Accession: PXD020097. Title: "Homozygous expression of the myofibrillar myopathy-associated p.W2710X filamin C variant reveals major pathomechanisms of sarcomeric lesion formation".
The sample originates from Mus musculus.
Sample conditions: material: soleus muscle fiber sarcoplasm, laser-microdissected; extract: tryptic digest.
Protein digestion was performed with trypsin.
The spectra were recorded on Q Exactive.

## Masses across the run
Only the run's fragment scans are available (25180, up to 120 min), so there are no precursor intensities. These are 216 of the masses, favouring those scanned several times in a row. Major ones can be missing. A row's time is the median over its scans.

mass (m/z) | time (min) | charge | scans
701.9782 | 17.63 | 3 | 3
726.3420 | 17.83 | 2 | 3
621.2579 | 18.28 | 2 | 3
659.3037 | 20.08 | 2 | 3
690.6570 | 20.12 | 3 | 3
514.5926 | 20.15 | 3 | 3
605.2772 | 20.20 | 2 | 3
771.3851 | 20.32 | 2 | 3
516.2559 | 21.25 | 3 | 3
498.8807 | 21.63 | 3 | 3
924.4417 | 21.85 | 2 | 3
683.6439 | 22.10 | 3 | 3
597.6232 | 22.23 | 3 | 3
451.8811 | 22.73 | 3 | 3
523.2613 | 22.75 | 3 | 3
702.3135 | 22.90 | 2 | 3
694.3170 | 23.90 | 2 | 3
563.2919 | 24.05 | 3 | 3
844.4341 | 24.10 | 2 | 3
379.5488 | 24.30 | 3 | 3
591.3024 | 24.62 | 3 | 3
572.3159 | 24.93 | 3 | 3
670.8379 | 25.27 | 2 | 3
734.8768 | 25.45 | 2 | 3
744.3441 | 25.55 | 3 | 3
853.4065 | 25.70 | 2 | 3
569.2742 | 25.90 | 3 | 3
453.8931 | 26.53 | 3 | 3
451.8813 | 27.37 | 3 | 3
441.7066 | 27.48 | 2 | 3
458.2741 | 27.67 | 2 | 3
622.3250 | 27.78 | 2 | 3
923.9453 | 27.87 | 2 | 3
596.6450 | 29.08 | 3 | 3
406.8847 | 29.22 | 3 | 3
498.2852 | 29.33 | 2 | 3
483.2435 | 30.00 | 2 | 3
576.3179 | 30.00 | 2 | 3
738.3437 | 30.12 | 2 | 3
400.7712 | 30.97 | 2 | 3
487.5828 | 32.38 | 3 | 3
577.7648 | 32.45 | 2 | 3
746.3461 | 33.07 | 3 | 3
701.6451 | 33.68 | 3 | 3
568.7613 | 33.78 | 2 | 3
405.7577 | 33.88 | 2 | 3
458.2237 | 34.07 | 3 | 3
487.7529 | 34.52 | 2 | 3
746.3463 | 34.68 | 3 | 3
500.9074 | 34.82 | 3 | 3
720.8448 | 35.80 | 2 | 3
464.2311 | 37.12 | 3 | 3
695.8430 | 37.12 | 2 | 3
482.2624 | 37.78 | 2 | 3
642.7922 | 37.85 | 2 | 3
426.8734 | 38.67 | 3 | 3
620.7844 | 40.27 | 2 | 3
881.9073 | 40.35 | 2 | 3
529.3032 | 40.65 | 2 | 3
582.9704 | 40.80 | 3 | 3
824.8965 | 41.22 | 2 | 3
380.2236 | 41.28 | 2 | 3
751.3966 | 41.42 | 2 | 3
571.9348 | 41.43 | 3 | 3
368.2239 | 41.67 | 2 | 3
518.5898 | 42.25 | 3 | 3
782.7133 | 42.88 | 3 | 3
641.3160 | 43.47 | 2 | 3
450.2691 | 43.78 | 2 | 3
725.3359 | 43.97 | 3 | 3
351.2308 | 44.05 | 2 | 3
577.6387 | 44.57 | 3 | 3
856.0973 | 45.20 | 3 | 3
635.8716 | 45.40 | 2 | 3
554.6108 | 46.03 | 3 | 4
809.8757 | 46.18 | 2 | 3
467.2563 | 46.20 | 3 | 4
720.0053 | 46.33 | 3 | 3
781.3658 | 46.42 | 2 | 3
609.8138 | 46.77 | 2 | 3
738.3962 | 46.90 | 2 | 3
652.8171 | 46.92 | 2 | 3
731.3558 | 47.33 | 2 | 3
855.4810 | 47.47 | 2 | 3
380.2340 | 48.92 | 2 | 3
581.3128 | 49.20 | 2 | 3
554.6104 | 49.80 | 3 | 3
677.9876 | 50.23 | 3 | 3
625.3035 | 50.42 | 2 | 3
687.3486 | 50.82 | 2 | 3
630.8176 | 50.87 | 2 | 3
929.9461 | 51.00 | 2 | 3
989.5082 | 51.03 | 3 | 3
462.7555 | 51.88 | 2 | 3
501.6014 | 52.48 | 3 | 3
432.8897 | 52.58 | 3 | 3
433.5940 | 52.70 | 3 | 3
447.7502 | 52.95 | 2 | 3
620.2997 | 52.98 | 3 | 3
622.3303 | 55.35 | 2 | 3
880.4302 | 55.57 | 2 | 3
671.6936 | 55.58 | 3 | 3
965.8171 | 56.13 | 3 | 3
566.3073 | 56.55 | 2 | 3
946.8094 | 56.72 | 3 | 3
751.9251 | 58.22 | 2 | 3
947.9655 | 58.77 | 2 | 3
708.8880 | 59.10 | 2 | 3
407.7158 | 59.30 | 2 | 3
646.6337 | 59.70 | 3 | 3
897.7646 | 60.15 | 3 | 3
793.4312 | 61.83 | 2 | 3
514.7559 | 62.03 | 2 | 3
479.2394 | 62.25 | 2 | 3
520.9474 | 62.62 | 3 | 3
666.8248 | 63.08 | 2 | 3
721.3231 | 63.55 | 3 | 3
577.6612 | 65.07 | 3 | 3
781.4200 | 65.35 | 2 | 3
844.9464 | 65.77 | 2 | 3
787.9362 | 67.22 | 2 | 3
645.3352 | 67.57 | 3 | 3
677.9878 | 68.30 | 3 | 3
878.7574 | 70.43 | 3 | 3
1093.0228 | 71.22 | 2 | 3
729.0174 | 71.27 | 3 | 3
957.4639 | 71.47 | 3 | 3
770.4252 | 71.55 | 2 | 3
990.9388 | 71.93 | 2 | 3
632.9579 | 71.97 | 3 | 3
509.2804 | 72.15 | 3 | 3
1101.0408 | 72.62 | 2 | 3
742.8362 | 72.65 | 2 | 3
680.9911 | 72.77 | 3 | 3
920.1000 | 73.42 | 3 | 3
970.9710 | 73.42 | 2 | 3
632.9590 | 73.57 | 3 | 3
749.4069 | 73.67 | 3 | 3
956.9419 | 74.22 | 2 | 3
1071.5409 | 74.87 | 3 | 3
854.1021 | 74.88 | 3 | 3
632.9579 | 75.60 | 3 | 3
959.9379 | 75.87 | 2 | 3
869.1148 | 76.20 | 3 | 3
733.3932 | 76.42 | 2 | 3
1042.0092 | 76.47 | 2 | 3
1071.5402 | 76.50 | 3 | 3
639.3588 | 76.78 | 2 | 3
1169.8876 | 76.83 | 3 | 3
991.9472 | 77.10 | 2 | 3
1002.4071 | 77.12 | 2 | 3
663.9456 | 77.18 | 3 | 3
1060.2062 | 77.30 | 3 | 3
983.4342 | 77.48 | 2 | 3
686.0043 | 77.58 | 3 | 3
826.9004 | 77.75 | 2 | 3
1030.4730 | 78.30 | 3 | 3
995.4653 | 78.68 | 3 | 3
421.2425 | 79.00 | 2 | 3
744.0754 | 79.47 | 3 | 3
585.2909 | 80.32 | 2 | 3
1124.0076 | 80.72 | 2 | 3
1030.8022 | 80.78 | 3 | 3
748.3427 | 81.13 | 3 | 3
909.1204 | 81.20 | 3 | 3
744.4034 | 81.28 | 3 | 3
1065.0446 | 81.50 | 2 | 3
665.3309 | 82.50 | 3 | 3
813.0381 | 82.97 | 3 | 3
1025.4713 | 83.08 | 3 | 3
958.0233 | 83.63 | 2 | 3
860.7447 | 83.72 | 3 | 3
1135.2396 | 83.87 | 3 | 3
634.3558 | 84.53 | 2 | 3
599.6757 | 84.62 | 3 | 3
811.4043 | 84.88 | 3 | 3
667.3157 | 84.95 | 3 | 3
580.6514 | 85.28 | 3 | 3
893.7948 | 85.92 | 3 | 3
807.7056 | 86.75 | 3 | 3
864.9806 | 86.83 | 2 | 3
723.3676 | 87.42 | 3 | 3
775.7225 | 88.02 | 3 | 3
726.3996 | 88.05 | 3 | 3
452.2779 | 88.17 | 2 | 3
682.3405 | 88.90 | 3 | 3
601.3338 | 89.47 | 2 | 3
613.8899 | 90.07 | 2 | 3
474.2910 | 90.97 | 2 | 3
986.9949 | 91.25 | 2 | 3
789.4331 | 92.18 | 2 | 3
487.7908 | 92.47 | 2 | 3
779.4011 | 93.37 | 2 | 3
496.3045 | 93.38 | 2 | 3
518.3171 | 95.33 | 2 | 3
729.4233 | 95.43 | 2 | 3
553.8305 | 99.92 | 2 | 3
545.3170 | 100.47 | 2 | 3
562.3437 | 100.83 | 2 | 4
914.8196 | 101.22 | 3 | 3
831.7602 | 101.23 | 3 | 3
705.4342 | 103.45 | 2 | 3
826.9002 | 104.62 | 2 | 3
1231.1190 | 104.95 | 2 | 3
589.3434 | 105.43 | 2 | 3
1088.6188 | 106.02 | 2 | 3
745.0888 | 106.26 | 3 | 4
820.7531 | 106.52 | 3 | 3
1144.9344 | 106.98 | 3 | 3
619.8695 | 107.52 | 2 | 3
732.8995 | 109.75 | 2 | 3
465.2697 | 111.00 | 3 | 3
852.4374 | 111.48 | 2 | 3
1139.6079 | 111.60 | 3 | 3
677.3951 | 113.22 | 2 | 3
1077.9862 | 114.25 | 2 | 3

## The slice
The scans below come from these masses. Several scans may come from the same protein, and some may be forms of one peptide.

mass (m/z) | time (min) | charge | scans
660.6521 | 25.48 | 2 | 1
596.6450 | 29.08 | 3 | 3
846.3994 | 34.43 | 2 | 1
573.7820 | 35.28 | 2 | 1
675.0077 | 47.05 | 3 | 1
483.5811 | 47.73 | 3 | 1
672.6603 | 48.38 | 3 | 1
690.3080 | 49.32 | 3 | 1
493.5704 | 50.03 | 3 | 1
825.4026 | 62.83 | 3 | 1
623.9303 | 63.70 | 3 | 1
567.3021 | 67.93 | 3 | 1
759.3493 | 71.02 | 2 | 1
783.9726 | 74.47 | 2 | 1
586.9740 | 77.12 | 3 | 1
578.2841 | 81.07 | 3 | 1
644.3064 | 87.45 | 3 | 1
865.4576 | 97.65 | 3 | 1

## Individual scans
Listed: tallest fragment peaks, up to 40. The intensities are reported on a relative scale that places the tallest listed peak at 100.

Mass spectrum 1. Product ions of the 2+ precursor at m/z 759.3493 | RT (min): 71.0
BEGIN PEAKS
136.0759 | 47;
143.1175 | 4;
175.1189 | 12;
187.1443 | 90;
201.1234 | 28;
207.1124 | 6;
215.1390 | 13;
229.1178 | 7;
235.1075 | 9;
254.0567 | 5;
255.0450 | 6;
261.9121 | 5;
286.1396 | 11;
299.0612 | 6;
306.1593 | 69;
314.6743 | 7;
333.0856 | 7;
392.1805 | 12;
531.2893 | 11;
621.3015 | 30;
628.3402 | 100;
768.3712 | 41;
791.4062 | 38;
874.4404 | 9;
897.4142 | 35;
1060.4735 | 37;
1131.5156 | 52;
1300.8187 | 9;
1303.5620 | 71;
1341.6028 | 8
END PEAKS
Fragment matches: immonium Y at 136.0759, y1 at 175.1189, a2 at 187.1443, TV internal at 201.1234, AY-28 internal at 207.1124, b2 at 215.1390, AY internal at 235.1075, LGD internal at 286.1396, y2 at 306.1593, y5 at 621.3015, y6 at 768.3712, y8 at 1060.4735, y9 at 1131.5156, y11 at 1303.5620
Potential peptides: {"TLGDAYEFTVDMR": 0.99}
Source protein: Heat shock protein beta-7 (Hspb7, P35385)

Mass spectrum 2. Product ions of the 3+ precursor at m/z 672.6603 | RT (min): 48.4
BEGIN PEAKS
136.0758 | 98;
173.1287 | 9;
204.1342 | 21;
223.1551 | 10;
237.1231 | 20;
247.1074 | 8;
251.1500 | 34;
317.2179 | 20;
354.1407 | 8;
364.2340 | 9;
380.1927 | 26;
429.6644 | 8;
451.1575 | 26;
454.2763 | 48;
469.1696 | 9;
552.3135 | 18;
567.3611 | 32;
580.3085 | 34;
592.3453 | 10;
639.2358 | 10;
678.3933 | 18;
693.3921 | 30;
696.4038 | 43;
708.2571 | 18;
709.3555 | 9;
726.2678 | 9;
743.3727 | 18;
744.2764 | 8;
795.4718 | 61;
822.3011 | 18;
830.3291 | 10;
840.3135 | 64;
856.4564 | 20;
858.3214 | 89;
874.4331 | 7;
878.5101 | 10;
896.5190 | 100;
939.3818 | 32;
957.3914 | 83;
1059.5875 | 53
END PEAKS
Fragment matches: immonium Y at 136.0758, y2 at 204.1342, LH-28 internal at 223.1551, LH internal at 251.1500, y3 at 317.2179, b3 at 354.1407, LHI internal at 364.2340, ELH internal at 380.1927, b8^2 at 429.6644, b4-18 at 451.1575, y4 at 454.2763, b4 at 469.1696, y5 at 567.3611, b6-18 at 639.2358, y6-18 at 678.3933, y6 at 696.4038, b7-18 at 726.2678, b7 at 744.2764, y7 at 795.4718, a8 at 830.3291, b8-18 at 840.3135, b8 at 858.3214, y8-18 at 878.5101, y8 at 896.5190, b9-18 at 939.3818, b9 at 957.3914, y9 at 1059.5875
Potential peptides: {"ESHDSTSNVYTVELHIGK": 0.99}
Source protein: Myosin-binding protein C, fast-type (Mybpc2, Q5XKE0)

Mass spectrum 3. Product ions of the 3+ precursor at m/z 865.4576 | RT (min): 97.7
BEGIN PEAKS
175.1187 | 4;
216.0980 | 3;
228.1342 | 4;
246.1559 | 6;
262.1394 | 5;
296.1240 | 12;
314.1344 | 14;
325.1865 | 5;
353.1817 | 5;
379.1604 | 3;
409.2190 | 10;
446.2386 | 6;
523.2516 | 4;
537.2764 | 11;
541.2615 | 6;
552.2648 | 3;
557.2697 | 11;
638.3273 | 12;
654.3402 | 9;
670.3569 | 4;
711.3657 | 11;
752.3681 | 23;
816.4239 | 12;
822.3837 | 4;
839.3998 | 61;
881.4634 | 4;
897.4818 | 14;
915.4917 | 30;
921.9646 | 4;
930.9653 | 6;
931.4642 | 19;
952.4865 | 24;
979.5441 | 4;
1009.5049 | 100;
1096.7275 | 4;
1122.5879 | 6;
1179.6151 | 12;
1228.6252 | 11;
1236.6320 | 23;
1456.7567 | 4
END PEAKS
Fragment matches: -
Potential peptides: no peptide assigned

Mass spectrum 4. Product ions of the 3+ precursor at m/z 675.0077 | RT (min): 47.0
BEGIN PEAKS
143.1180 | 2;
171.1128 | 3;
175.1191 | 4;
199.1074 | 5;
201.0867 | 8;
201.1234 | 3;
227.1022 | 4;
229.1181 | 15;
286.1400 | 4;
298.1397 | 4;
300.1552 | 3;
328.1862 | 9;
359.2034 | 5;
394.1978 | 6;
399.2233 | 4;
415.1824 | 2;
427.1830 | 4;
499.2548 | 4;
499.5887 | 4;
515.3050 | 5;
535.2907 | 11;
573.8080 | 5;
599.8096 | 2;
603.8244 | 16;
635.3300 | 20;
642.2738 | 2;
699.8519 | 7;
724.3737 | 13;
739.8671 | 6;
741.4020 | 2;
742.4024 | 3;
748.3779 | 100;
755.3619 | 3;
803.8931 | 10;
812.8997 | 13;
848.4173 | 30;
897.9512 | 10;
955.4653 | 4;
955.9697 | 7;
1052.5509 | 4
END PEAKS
Fragment matches: -
Potential peptides: unassigned

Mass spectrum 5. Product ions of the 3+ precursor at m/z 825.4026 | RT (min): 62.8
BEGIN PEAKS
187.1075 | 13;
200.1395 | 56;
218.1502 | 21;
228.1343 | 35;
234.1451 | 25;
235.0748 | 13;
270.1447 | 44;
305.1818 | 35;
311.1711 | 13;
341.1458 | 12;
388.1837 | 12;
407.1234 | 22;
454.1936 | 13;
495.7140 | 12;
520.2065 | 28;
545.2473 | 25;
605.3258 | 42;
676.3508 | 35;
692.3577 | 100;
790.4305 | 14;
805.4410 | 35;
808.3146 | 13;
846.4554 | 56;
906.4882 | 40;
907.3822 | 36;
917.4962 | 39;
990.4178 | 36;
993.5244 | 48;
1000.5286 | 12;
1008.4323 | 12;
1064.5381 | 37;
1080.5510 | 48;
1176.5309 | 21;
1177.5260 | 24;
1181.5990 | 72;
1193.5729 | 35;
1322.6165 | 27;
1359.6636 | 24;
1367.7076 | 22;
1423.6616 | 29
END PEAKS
Fragment matches: VS internal at 187.1075, y2 at 234.1451, b2 at 235.0748, y3 at 305.1818, SSNV internal at 388.1837, b4 at 407.1234, b5 at 520.2065, y6 at 605.3258, y7 at 692.3577, y8 at 805.4410, b8 at 808.3146, y9 at 906.4882, b9 at 907.3822, b10-18 at 990.4178, y10 at 993.5244, b10 at 1008.4323, y11 at 1080.5510, b12-18 at 1176.5309, b12-18+i at 1177.5260, y12 at 1181.5990, y14 at 1367.7076
Potential peptides: {"M(+15.99)SGDLSSNVTVSVTSSTISSNVASK": 0.99}
Source protein: Keratin, type II cytoskeletal 2 epidermal (KRT2, P35908, Homo sapiens) (or a close relative), a common contaminant
Another precursor seems to contribute: NLTEEM(+15.99)AGLDETIAK (2+), giving y2 at 218.1502, b2 at 228.1343, y6 at 676.3508, y8 at 846.4554, y9 at 917.4962, y11 at 1193.5729, y12 at 1322.6165, y13 at 1423.6616

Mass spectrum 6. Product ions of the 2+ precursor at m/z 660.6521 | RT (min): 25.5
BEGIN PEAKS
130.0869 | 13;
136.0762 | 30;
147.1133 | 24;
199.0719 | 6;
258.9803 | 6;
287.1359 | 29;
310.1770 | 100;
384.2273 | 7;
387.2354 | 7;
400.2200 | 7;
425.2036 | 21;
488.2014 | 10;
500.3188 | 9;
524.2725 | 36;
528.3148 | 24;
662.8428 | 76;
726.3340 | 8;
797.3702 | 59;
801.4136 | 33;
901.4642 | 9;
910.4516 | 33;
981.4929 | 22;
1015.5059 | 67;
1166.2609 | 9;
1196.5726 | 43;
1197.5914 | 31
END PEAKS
Fragment matches: -
Potential peptides: not identified

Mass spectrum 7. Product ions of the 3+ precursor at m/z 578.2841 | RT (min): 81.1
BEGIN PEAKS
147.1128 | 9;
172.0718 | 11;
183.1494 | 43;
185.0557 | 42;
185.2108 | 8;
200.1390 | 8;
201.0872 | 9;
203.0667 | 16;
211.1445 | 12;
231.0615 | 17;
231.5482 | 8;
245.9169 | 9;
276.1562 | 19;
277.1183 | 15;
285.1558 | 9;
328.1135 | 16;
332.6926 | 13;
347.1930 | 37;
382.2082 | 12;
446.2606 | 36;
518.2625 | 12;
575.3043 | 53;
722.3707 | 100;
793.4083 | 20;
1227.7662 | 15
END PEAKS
Fragment matches: y1 at 147.1128, GN internal at 172.0718, PI-28 internal at 183.1494, AE internal at 201.0872, a2 at 203.0667, PI internal at 211.1445, b2 at 231.0615, y2 at 276.1562, FE internal at 277.1183, IGN internal at 285.1558, b3 at 328.1135, y3 at 347.1930, PIGN internal at 382.2082, y4 at 446.2606, y5 at 575.3043, y6 at 722.3707, y7 at 793.4083
Potential peptides: {"DDPIGNLNTAFEVAEK": 0.99}
Source protein: Alpha-actinin-3 (Actn3, O88990)

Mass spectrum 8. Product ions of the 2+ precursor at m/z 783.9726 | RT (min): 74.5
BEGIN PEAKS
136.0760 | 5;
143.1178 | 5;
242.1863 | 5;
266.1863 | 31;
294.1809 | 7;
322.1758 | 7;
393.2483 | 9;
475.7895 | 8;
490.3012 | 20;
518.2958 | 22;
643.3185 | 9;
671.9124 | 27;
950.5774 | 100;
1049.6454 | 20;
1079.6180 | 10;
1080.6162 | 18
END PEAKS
Fragment matches: a3 at 294.1809, b3 at 322.1758, PPVV internal at 393.2483, y9^2 at 475.7895, a5 at 490.3012, b5 at 518.2958, y13^2 at 671.9124, y9 at 950.5774, y10 at 1049.6454
Potential peptides: {"(-17.03)-QLPPVVPVSKPGPLR": 0.90}
Source protein: Telethonin (Tcap, O70548)

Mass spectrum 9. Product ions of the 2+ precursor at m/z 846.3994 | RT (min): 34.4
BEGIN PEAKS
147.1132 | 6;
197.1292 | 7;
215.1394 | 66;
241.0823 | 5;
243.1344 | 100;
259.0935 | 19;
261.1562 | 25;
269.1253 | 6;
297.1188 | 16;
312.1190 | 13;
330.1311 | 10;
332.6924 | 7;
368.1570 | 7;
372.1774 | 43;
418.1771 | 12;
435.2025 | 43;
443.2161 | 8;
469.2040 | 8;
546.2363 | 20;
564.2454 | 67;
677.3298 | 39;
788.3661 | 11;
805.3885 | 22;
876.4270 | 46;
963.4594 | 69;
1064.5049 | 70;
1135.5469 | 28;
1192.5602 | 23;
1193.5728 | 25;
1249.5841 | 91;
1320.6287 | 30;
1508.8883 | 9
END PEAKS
Fragment matches: y1 at 147.1132, a2 at 215.1394, EE-18 internal at 241.0823, b2 at 243.1344, EE internal at 259.0935, y2 at 261.1562, EEA-18 internal at 312.1190, EEA internal at 330.1311, b3 at 372.1774, b4 at 443.2161, y5 at 677.3298, y6-17 at 788.3661, y6 at 805.3885, y7 at 876.4270, y8 at 963.4594, y9 at 1064.5049, y10 at 1135.5469, y11 at 1192.5602, y11+i at 1193.5728, y12 at 1249.5841, y13 at 1320.6287
Potential peptides: {"LEEAGGATSAQVE(+57.02)MNK": 0.40, "LEEAGGATSAQVEM(+57.02)NK": 0.35}
Positional isomers that this scan does not fully resolve.
Source protein: Myosin-8 (Myh8, P13542), if the peptide is right

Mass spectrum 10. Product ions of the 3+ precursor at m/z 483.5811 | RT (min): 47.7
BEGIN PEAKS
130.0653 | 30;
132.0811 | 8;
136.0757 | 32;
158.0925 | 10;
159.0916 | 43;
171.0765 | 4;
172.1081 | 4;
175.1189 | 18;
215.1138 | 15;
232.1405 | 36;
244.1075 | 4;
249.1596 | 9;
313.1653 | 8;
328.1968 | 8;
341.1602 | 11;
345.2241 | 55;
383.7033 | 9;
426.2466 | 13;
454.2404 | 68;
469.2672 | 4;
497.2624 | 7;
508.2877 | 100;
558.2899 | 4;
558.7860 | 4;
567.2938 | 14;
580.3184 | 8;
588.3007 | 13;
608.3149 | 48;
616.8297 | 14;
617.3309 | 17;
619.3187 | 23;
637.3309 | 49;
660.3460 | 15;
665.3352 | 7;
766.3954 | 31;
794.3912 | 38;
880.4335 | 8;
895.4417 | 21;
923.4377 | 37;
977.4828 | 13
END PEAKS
Fragment matches: immonium Y at 136.0757, y1-17 at 158.0925, immonium W at 159.0916, y1 at 175.1189, y2-17 at 215.1138, y2 at 232.1405, GW internal at 244.1075, y3-17 at 328.1968, PGW internal at 341.1602, y3 at 345.2241, b4-18 at 454.2404, RPGW internal at 497.2624, y4 at 508.2877, y9-18^2 at 558.2899, y9-17^2 at 558.7860, y9^2 at 567.2938, b6-18 at 608.3149, y10^2 at 616.8297, y10^2+i at 617.3309, y5-18 at 619.3187, y5 at 637.3309, y11^2 at 660.3460, b7-18 at 794.3912, y7 at 880.4335, b8-18 at 923.4377, y8 at 977.4828
Potential peptides: {"ESVRPGWEYLGR": 0.99}
Source protein: Protein-cysteine N-palmitoyltransferase HHAT-like protein (Hhatl, Q9D1G3)

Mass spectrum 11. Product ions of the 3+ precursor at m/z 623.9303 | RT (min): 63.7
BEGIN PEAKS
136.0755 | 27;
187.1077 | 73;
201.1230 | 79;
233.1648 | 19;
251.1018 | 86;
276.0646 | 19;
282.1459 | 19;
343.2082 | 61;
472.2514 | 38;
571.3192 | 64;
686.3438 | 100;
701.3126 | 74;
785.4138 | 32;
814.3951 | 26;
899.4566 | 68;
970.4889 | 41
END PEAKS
Fragment matches: a2 at 187.1077, C(+57.02)D internal at 276.0646, y3 at 343.2082, y4 at 472.2514, y5 at 571.3192, y6 at 686.3438, y7 at 785.4138, y8 at 899.4566
Potential peptides: {"DVC(+57.02)DSC(+57.02)SFNVDVEAPR": 0.90}
Source protein: Myosin-binding protein C, fast-type (Mybpc2, Q5XKE0)

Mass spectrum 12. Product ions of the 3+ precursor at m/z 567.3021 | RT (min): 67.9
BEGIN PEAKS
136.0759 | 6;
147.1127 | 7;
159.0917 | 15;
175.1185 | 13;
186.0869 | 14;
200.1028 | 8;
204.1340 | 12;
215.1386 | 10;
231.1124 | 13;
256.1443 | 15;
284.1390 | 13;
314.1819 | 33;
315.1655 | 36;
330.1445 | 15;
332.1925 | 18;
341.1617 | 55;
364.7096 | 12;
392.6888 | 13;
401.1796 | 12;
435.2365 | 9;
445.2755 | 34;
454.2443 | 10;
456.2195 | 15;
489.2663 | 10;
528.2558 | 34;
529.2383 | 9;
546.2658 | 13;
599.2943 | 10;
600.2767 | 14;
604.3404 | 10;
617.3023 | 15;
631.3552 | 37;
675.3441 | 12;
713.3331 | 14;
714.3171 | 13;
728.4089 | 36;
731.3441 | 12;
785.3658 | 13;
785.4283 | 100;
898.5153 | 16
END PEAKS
Fragment matches: y1 at 147.1127, immonium W at 159.0917, AN internal at 186.0869, AQ internal at 200.1028, y2 at 204.1340, PW-28 internal at 256.1443, PW internal at 284.1390, y3-18 at 314.1819, y3-17 at 315.1655, b3-17 at 330.1445, y3 at 332.1925, GPW internal at 341.1617, y6^2 at 364.7096, b4-17 at 401.1796, y4 at 445.2755, IGPW internal at 454.2443, b5-18 at 528.2558, b5-17 at 529.2383, b5 at 546.2658, b6-18 at 599.2943, b6-17 at 600.2767, b6 at 617.3023, y5 at 631.3552, b7-18 at 713.3331, b7-17 at 714.3171, y6 at 728.4089, b7 at 731.3441, y7 at 785.4283, y8 at 898.5153
Potential peptides: {"QFAAQANAIGPWIQGK": 0.99}
Source protein: Alpha-actinin-3 (Actn3, O88990)

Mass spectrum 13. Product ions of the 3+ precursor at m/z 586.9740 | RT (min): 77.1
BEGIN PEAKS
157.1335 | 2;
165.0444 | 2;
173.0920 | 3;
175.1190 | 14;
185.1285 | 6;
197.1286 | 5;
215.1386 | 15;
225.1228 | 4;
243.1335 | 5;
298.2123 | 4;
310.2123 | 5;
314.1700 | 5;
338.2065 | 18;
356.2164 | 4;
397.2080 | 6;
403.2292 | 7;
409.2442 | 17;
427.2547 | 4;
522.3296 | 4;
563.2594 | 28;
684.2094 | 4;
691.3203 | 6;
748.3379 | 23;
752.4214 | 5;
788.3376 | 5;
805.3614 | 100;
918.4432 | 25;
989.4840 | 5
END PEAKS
Fragment matches: LA-28 internal at 157.1335, TA internal at 173.0920, y1 at 175.1190, LA internal at 185.1285, a2 at 215.1386, b2-18 at 225.1228, b2 at 243.1335, LLA internal at 298.2123, ALE internal at 314.1700, b3-18 at 338.2065, b3 at 356.2164, y3 at 403.2292, b4-18 at 409.2442, b4 at 427.2547, b5-18 at 522.3296, y4 at 563.2594, y5 at 691.3203, y6 at 748.3379, b7-18 at 752.4214, y7-17 at 788.3376, y7 at 805.3614, y8 at 918.4432, y9 at 989.4840
Potential peptides: {"ELLALETALGGQC(+57.02)VER": 0.99}
Source protein: Telethonin (Tcap, O70548)

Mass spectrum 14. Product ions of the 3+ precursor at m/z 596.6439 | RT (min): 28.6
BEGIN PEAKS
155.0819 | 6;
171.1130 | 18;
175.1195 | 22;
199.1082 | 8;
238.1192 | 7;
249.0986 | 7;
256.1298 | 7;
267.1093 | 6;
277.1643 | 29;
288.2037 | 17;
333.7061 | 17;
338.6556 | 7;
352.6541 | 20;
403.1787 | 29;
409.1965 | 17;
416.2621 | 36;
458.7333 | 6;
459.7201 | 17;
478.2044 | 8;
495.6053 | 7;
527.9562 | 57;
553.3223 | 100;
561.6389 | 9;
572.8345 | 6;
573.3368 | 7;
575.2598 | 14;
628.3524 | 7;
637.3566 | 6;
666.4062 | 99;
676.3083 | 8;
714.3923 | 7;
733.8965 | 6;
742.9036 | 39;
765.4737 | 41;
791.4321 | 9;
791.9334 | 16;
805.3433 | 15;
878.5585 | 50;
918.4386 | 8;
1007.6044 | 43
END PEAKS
Fragment matches: -
Potential peptides: unassigned

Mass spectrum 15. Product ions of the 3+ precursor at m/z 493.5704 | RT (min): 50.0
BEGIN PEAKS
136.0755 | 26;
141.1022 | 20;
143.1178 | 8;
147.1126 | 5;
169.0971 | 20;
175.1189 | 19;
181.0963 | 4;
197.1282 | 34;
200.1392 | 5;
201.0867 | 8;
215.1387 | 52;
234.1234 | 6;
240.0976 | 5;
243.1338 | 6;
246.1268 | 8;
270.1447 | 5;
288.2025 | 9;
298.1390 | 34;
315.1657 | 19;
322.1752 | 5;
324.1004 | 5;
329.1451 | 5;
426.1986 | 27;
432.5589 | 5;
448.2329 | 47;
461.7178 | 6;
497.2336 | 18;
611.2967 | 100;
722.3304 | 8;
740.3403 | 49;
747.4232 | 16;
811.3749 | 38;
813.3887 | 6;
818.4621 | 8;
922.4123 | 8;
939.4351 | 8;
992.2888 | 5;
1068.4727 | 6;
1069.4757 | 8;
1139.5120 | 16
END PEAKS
Fragment matches: immonium Y at 136.0755, PA-28 internal at 141.1022, PA internal at 169.0971, y1 at 175.1189, AE internal at 201.0867, a2 at 215.1387, b2 at 243.1338, y2 at 288.2025, PAE internal at 298.1390, b3-18 at 322.1752, YC(+57.02) internal at 324.1004, AEQ internal at 329.1451, PAEQ internal at 426.1986, y3 at 448.2329, PAEQA internal at 497.2336, y4 at 611.2967, b7-17 at 722.3304, y5 at 740.3403, y6 at 811.3749, y7-17 at 922.4123, y7 at 939.4351, y8 at 1068.4727, y9 at 1139.5120
Potential peptides: {"ELPAEQAEYC(+57.02)IR": 0.99}
Source protein: Alpha-actinin-3 (Actn3, O88990)

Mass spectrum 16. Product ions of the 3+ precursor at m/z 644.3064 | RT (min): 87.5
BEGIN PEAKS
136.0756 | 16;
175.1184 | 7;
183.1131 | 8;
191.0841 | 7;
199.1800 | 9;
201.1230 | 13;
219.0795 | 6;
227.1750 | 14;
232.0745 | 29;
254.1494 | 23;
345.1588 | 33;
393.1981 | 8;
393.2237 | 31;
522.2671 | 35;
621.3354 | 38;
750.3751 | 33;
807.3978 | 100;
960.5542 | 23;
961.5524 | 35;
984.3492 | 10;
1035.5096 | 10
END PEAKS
Fragment matches: immonium Y at 136.0756, y1 at 175.1184, IS-18 internal at 183.1131, SM-28 internal at 191.0841, LI-28 internal at 199.1800, IS internal at 201.1230, SM internal at 219.0795, LI internal at 227.1750, b2 at 232.0745, b3 at 345.1588, y3 at 393.2237, y4 at 522.2671, y5 at 621.3354, y6 at 750.3751, y7 at 807.3978, y9 at 1035.5096
Potential peptides: {"AC(+57.02)LISMGYDLGEVEFAR": 0.99}
Source protein: Alpha-actinin-3 (Actn3, O88990)

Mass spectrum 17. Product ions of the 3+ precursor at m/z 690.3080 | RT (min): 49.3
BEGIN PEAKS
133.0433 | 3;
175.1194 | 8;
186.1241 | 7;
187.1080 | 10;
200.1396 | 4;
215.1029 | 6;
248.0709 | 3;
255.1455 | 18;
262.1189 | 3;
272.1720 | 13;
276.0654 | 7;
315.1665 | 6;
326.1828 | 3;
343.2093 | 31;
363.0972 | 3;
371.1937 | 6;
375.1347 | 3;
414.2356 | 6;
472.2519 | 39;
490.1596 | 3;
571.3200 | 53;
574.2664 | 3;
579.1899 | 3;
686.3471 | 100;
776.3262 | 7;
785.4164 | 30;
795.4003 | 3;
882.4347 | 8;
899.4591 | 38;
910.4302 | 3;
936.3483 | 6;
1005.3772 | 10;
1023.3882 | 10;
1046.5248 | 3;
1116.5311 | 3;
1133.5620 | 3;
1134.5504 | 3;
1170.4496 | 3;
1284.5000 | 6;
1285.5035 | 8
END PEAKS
Against scan 11, the neutral mass is about 199.13 Da heavier. The peaks in common include scan 11's y3, y4, y5, y6, y7 and y8.
Fragment matches: immonium C(cam) at 133.0433, y1 at 175.1194, DV-28 internal at 187.1080, b2 at 200.1396, DV internal at 215.1029, SC(+57.02) internal at 248.0709, y2-17 at 255.1455, FN internal at 262.1189, y2 at 272.1720, C(+57.02)D internal at 276.0654, b3 at 315.1665, y3-17 at 326.1828, y3 at 343.2093, C(+57.02)DS internal at 363.0972, DVC(+57.02) internal at 375.1347, b4 at 414.2356, y4 at 472.2519, DVC(+57.02)D internal at 490.1596, y5 at 571.3200, b5 at 574.2664, y6 at 686.3471, b7 at 776.3262, y7 at 785.4164, y8-17 at 882.4347, y8 at 899.4591, b8 at 936.3483, b9-18 at 1005.3772, b9 at 1023.3882, y9 at 1046.5248, y10-17 at 1116.5311, y10 at 1133.5620, b10 at 1170.4496, b11 at 1284.5000, b11+i at 1285.5035
Potential peptides: {"AKDVC(+57.02)DSC(+57.02)SFNVDVEAPR": 0.99}
Source protein: Myosin-binding protein C, fast-type (Mybpc2, Q5XKE0)

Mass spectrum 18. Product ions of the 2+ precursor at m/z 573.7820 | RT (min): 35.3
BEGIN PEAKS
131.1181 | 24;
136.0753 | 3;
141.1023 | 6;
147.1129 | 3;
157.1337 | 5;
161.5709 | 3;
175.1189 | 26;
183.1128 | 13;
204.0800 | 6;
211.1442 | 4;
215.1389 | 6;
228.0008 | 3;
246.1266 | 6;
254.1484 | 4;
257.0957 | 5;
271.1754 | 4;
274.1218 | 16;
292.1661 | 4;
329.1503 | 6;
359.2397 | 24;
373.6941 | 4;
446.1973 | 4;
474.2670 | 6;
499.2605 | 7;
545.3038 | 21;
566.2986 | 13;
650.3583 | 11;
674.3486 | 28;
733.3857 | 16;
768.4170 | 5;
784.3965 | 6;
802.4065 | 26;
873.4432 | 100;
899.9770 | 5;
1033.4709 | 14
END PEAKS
Fragment matches: y1 at 175.1189, a2 at 246.1266, y2-17 at 271.1754, b2 at 274.1218, y3 at 359.2397, y4 at 474.2670, y5 at 545.3038, y6 at 674.3486, y7-18 at 784.3965, y7 at 802.4065, y8 at 873.4432, y9 at 1033.4709
Potential peptides: {"LC(+57.02)AQEADALR": 0.99}
Source protein: Synemin (Synm, Q70IV5)

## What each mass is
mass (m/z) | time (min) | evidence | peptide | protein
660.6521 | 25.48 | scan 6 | unknown | -
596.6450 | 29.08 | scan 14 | unknown | -
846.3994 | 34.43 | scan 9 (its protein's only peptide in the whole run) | LEEAGGATSAQVE(+57.02)MNK (only a guess) | Myh8, if the peptide is right (rests on one peptide)
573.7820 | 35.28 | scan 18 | LC(+57.02)AQEADALR | Synm
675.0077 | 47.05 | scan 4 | unknown | -
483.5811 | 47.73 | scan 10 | ESVRPGWEYLGR | Hhatl
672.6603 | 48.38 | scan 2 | ESHDSTSNVYTVELHIGK | Mybpc2
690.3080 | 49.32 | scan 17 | AKDVC(+57.02)DSC(+57.02)SFNVDVEAPR | Mybpc2
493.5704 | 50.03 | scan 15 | ELPAEQAEYC(+57.02)IR | Actn3
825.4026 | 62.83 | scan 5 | M(+15.99)SGDLSSNVTVSVTSSTISSNVASK | KRT2 of Homo sapiens (or a close relative), a contaminant
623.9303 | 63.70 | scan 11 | DVC(+57.02)DSC(+57.02)SFNVDVEAPR | Mybpc2
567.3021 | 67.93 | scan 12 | QFAAQANAIGPWIQGK | Actn3
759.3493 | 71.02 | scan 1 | TLGDAYEFTVDMR | Hspb7
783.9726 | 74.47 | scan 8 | (-17.03)-QLPPVVPVSKPGPLR | Tcap
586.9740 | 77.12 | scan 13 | ELLALETALGGQC(+57.02)VER | Tcap
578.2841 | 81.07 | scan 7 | DDPIGNLNTAFEVAEK | Actn3
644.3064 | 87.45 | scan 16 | AC(+57.02)LISMGYDLGEVEFAR | Actn3
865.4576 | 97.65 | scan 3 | unknown | -

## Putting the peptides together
- Scans 2, 11 and 17: 3 peptides of Myosin-binding protein C, fast-type (Mybpc2, Q5XKE0). These scans cover residues 104-121 and 136-153 of its 1136 residues.
- Scans 7, 12, 15 and 16: 4 peptides of Alpha-actinin-3 (Actn3, O88990). These scans cover residues 212-227, 647-662, 786-802 and 859-870 of its 900 residues.
- Scans 8 and 13: 2 peptides of Telethonin (Tcap, O70548). These scans cover residues 115-130 and 139-153 of its 167 residues.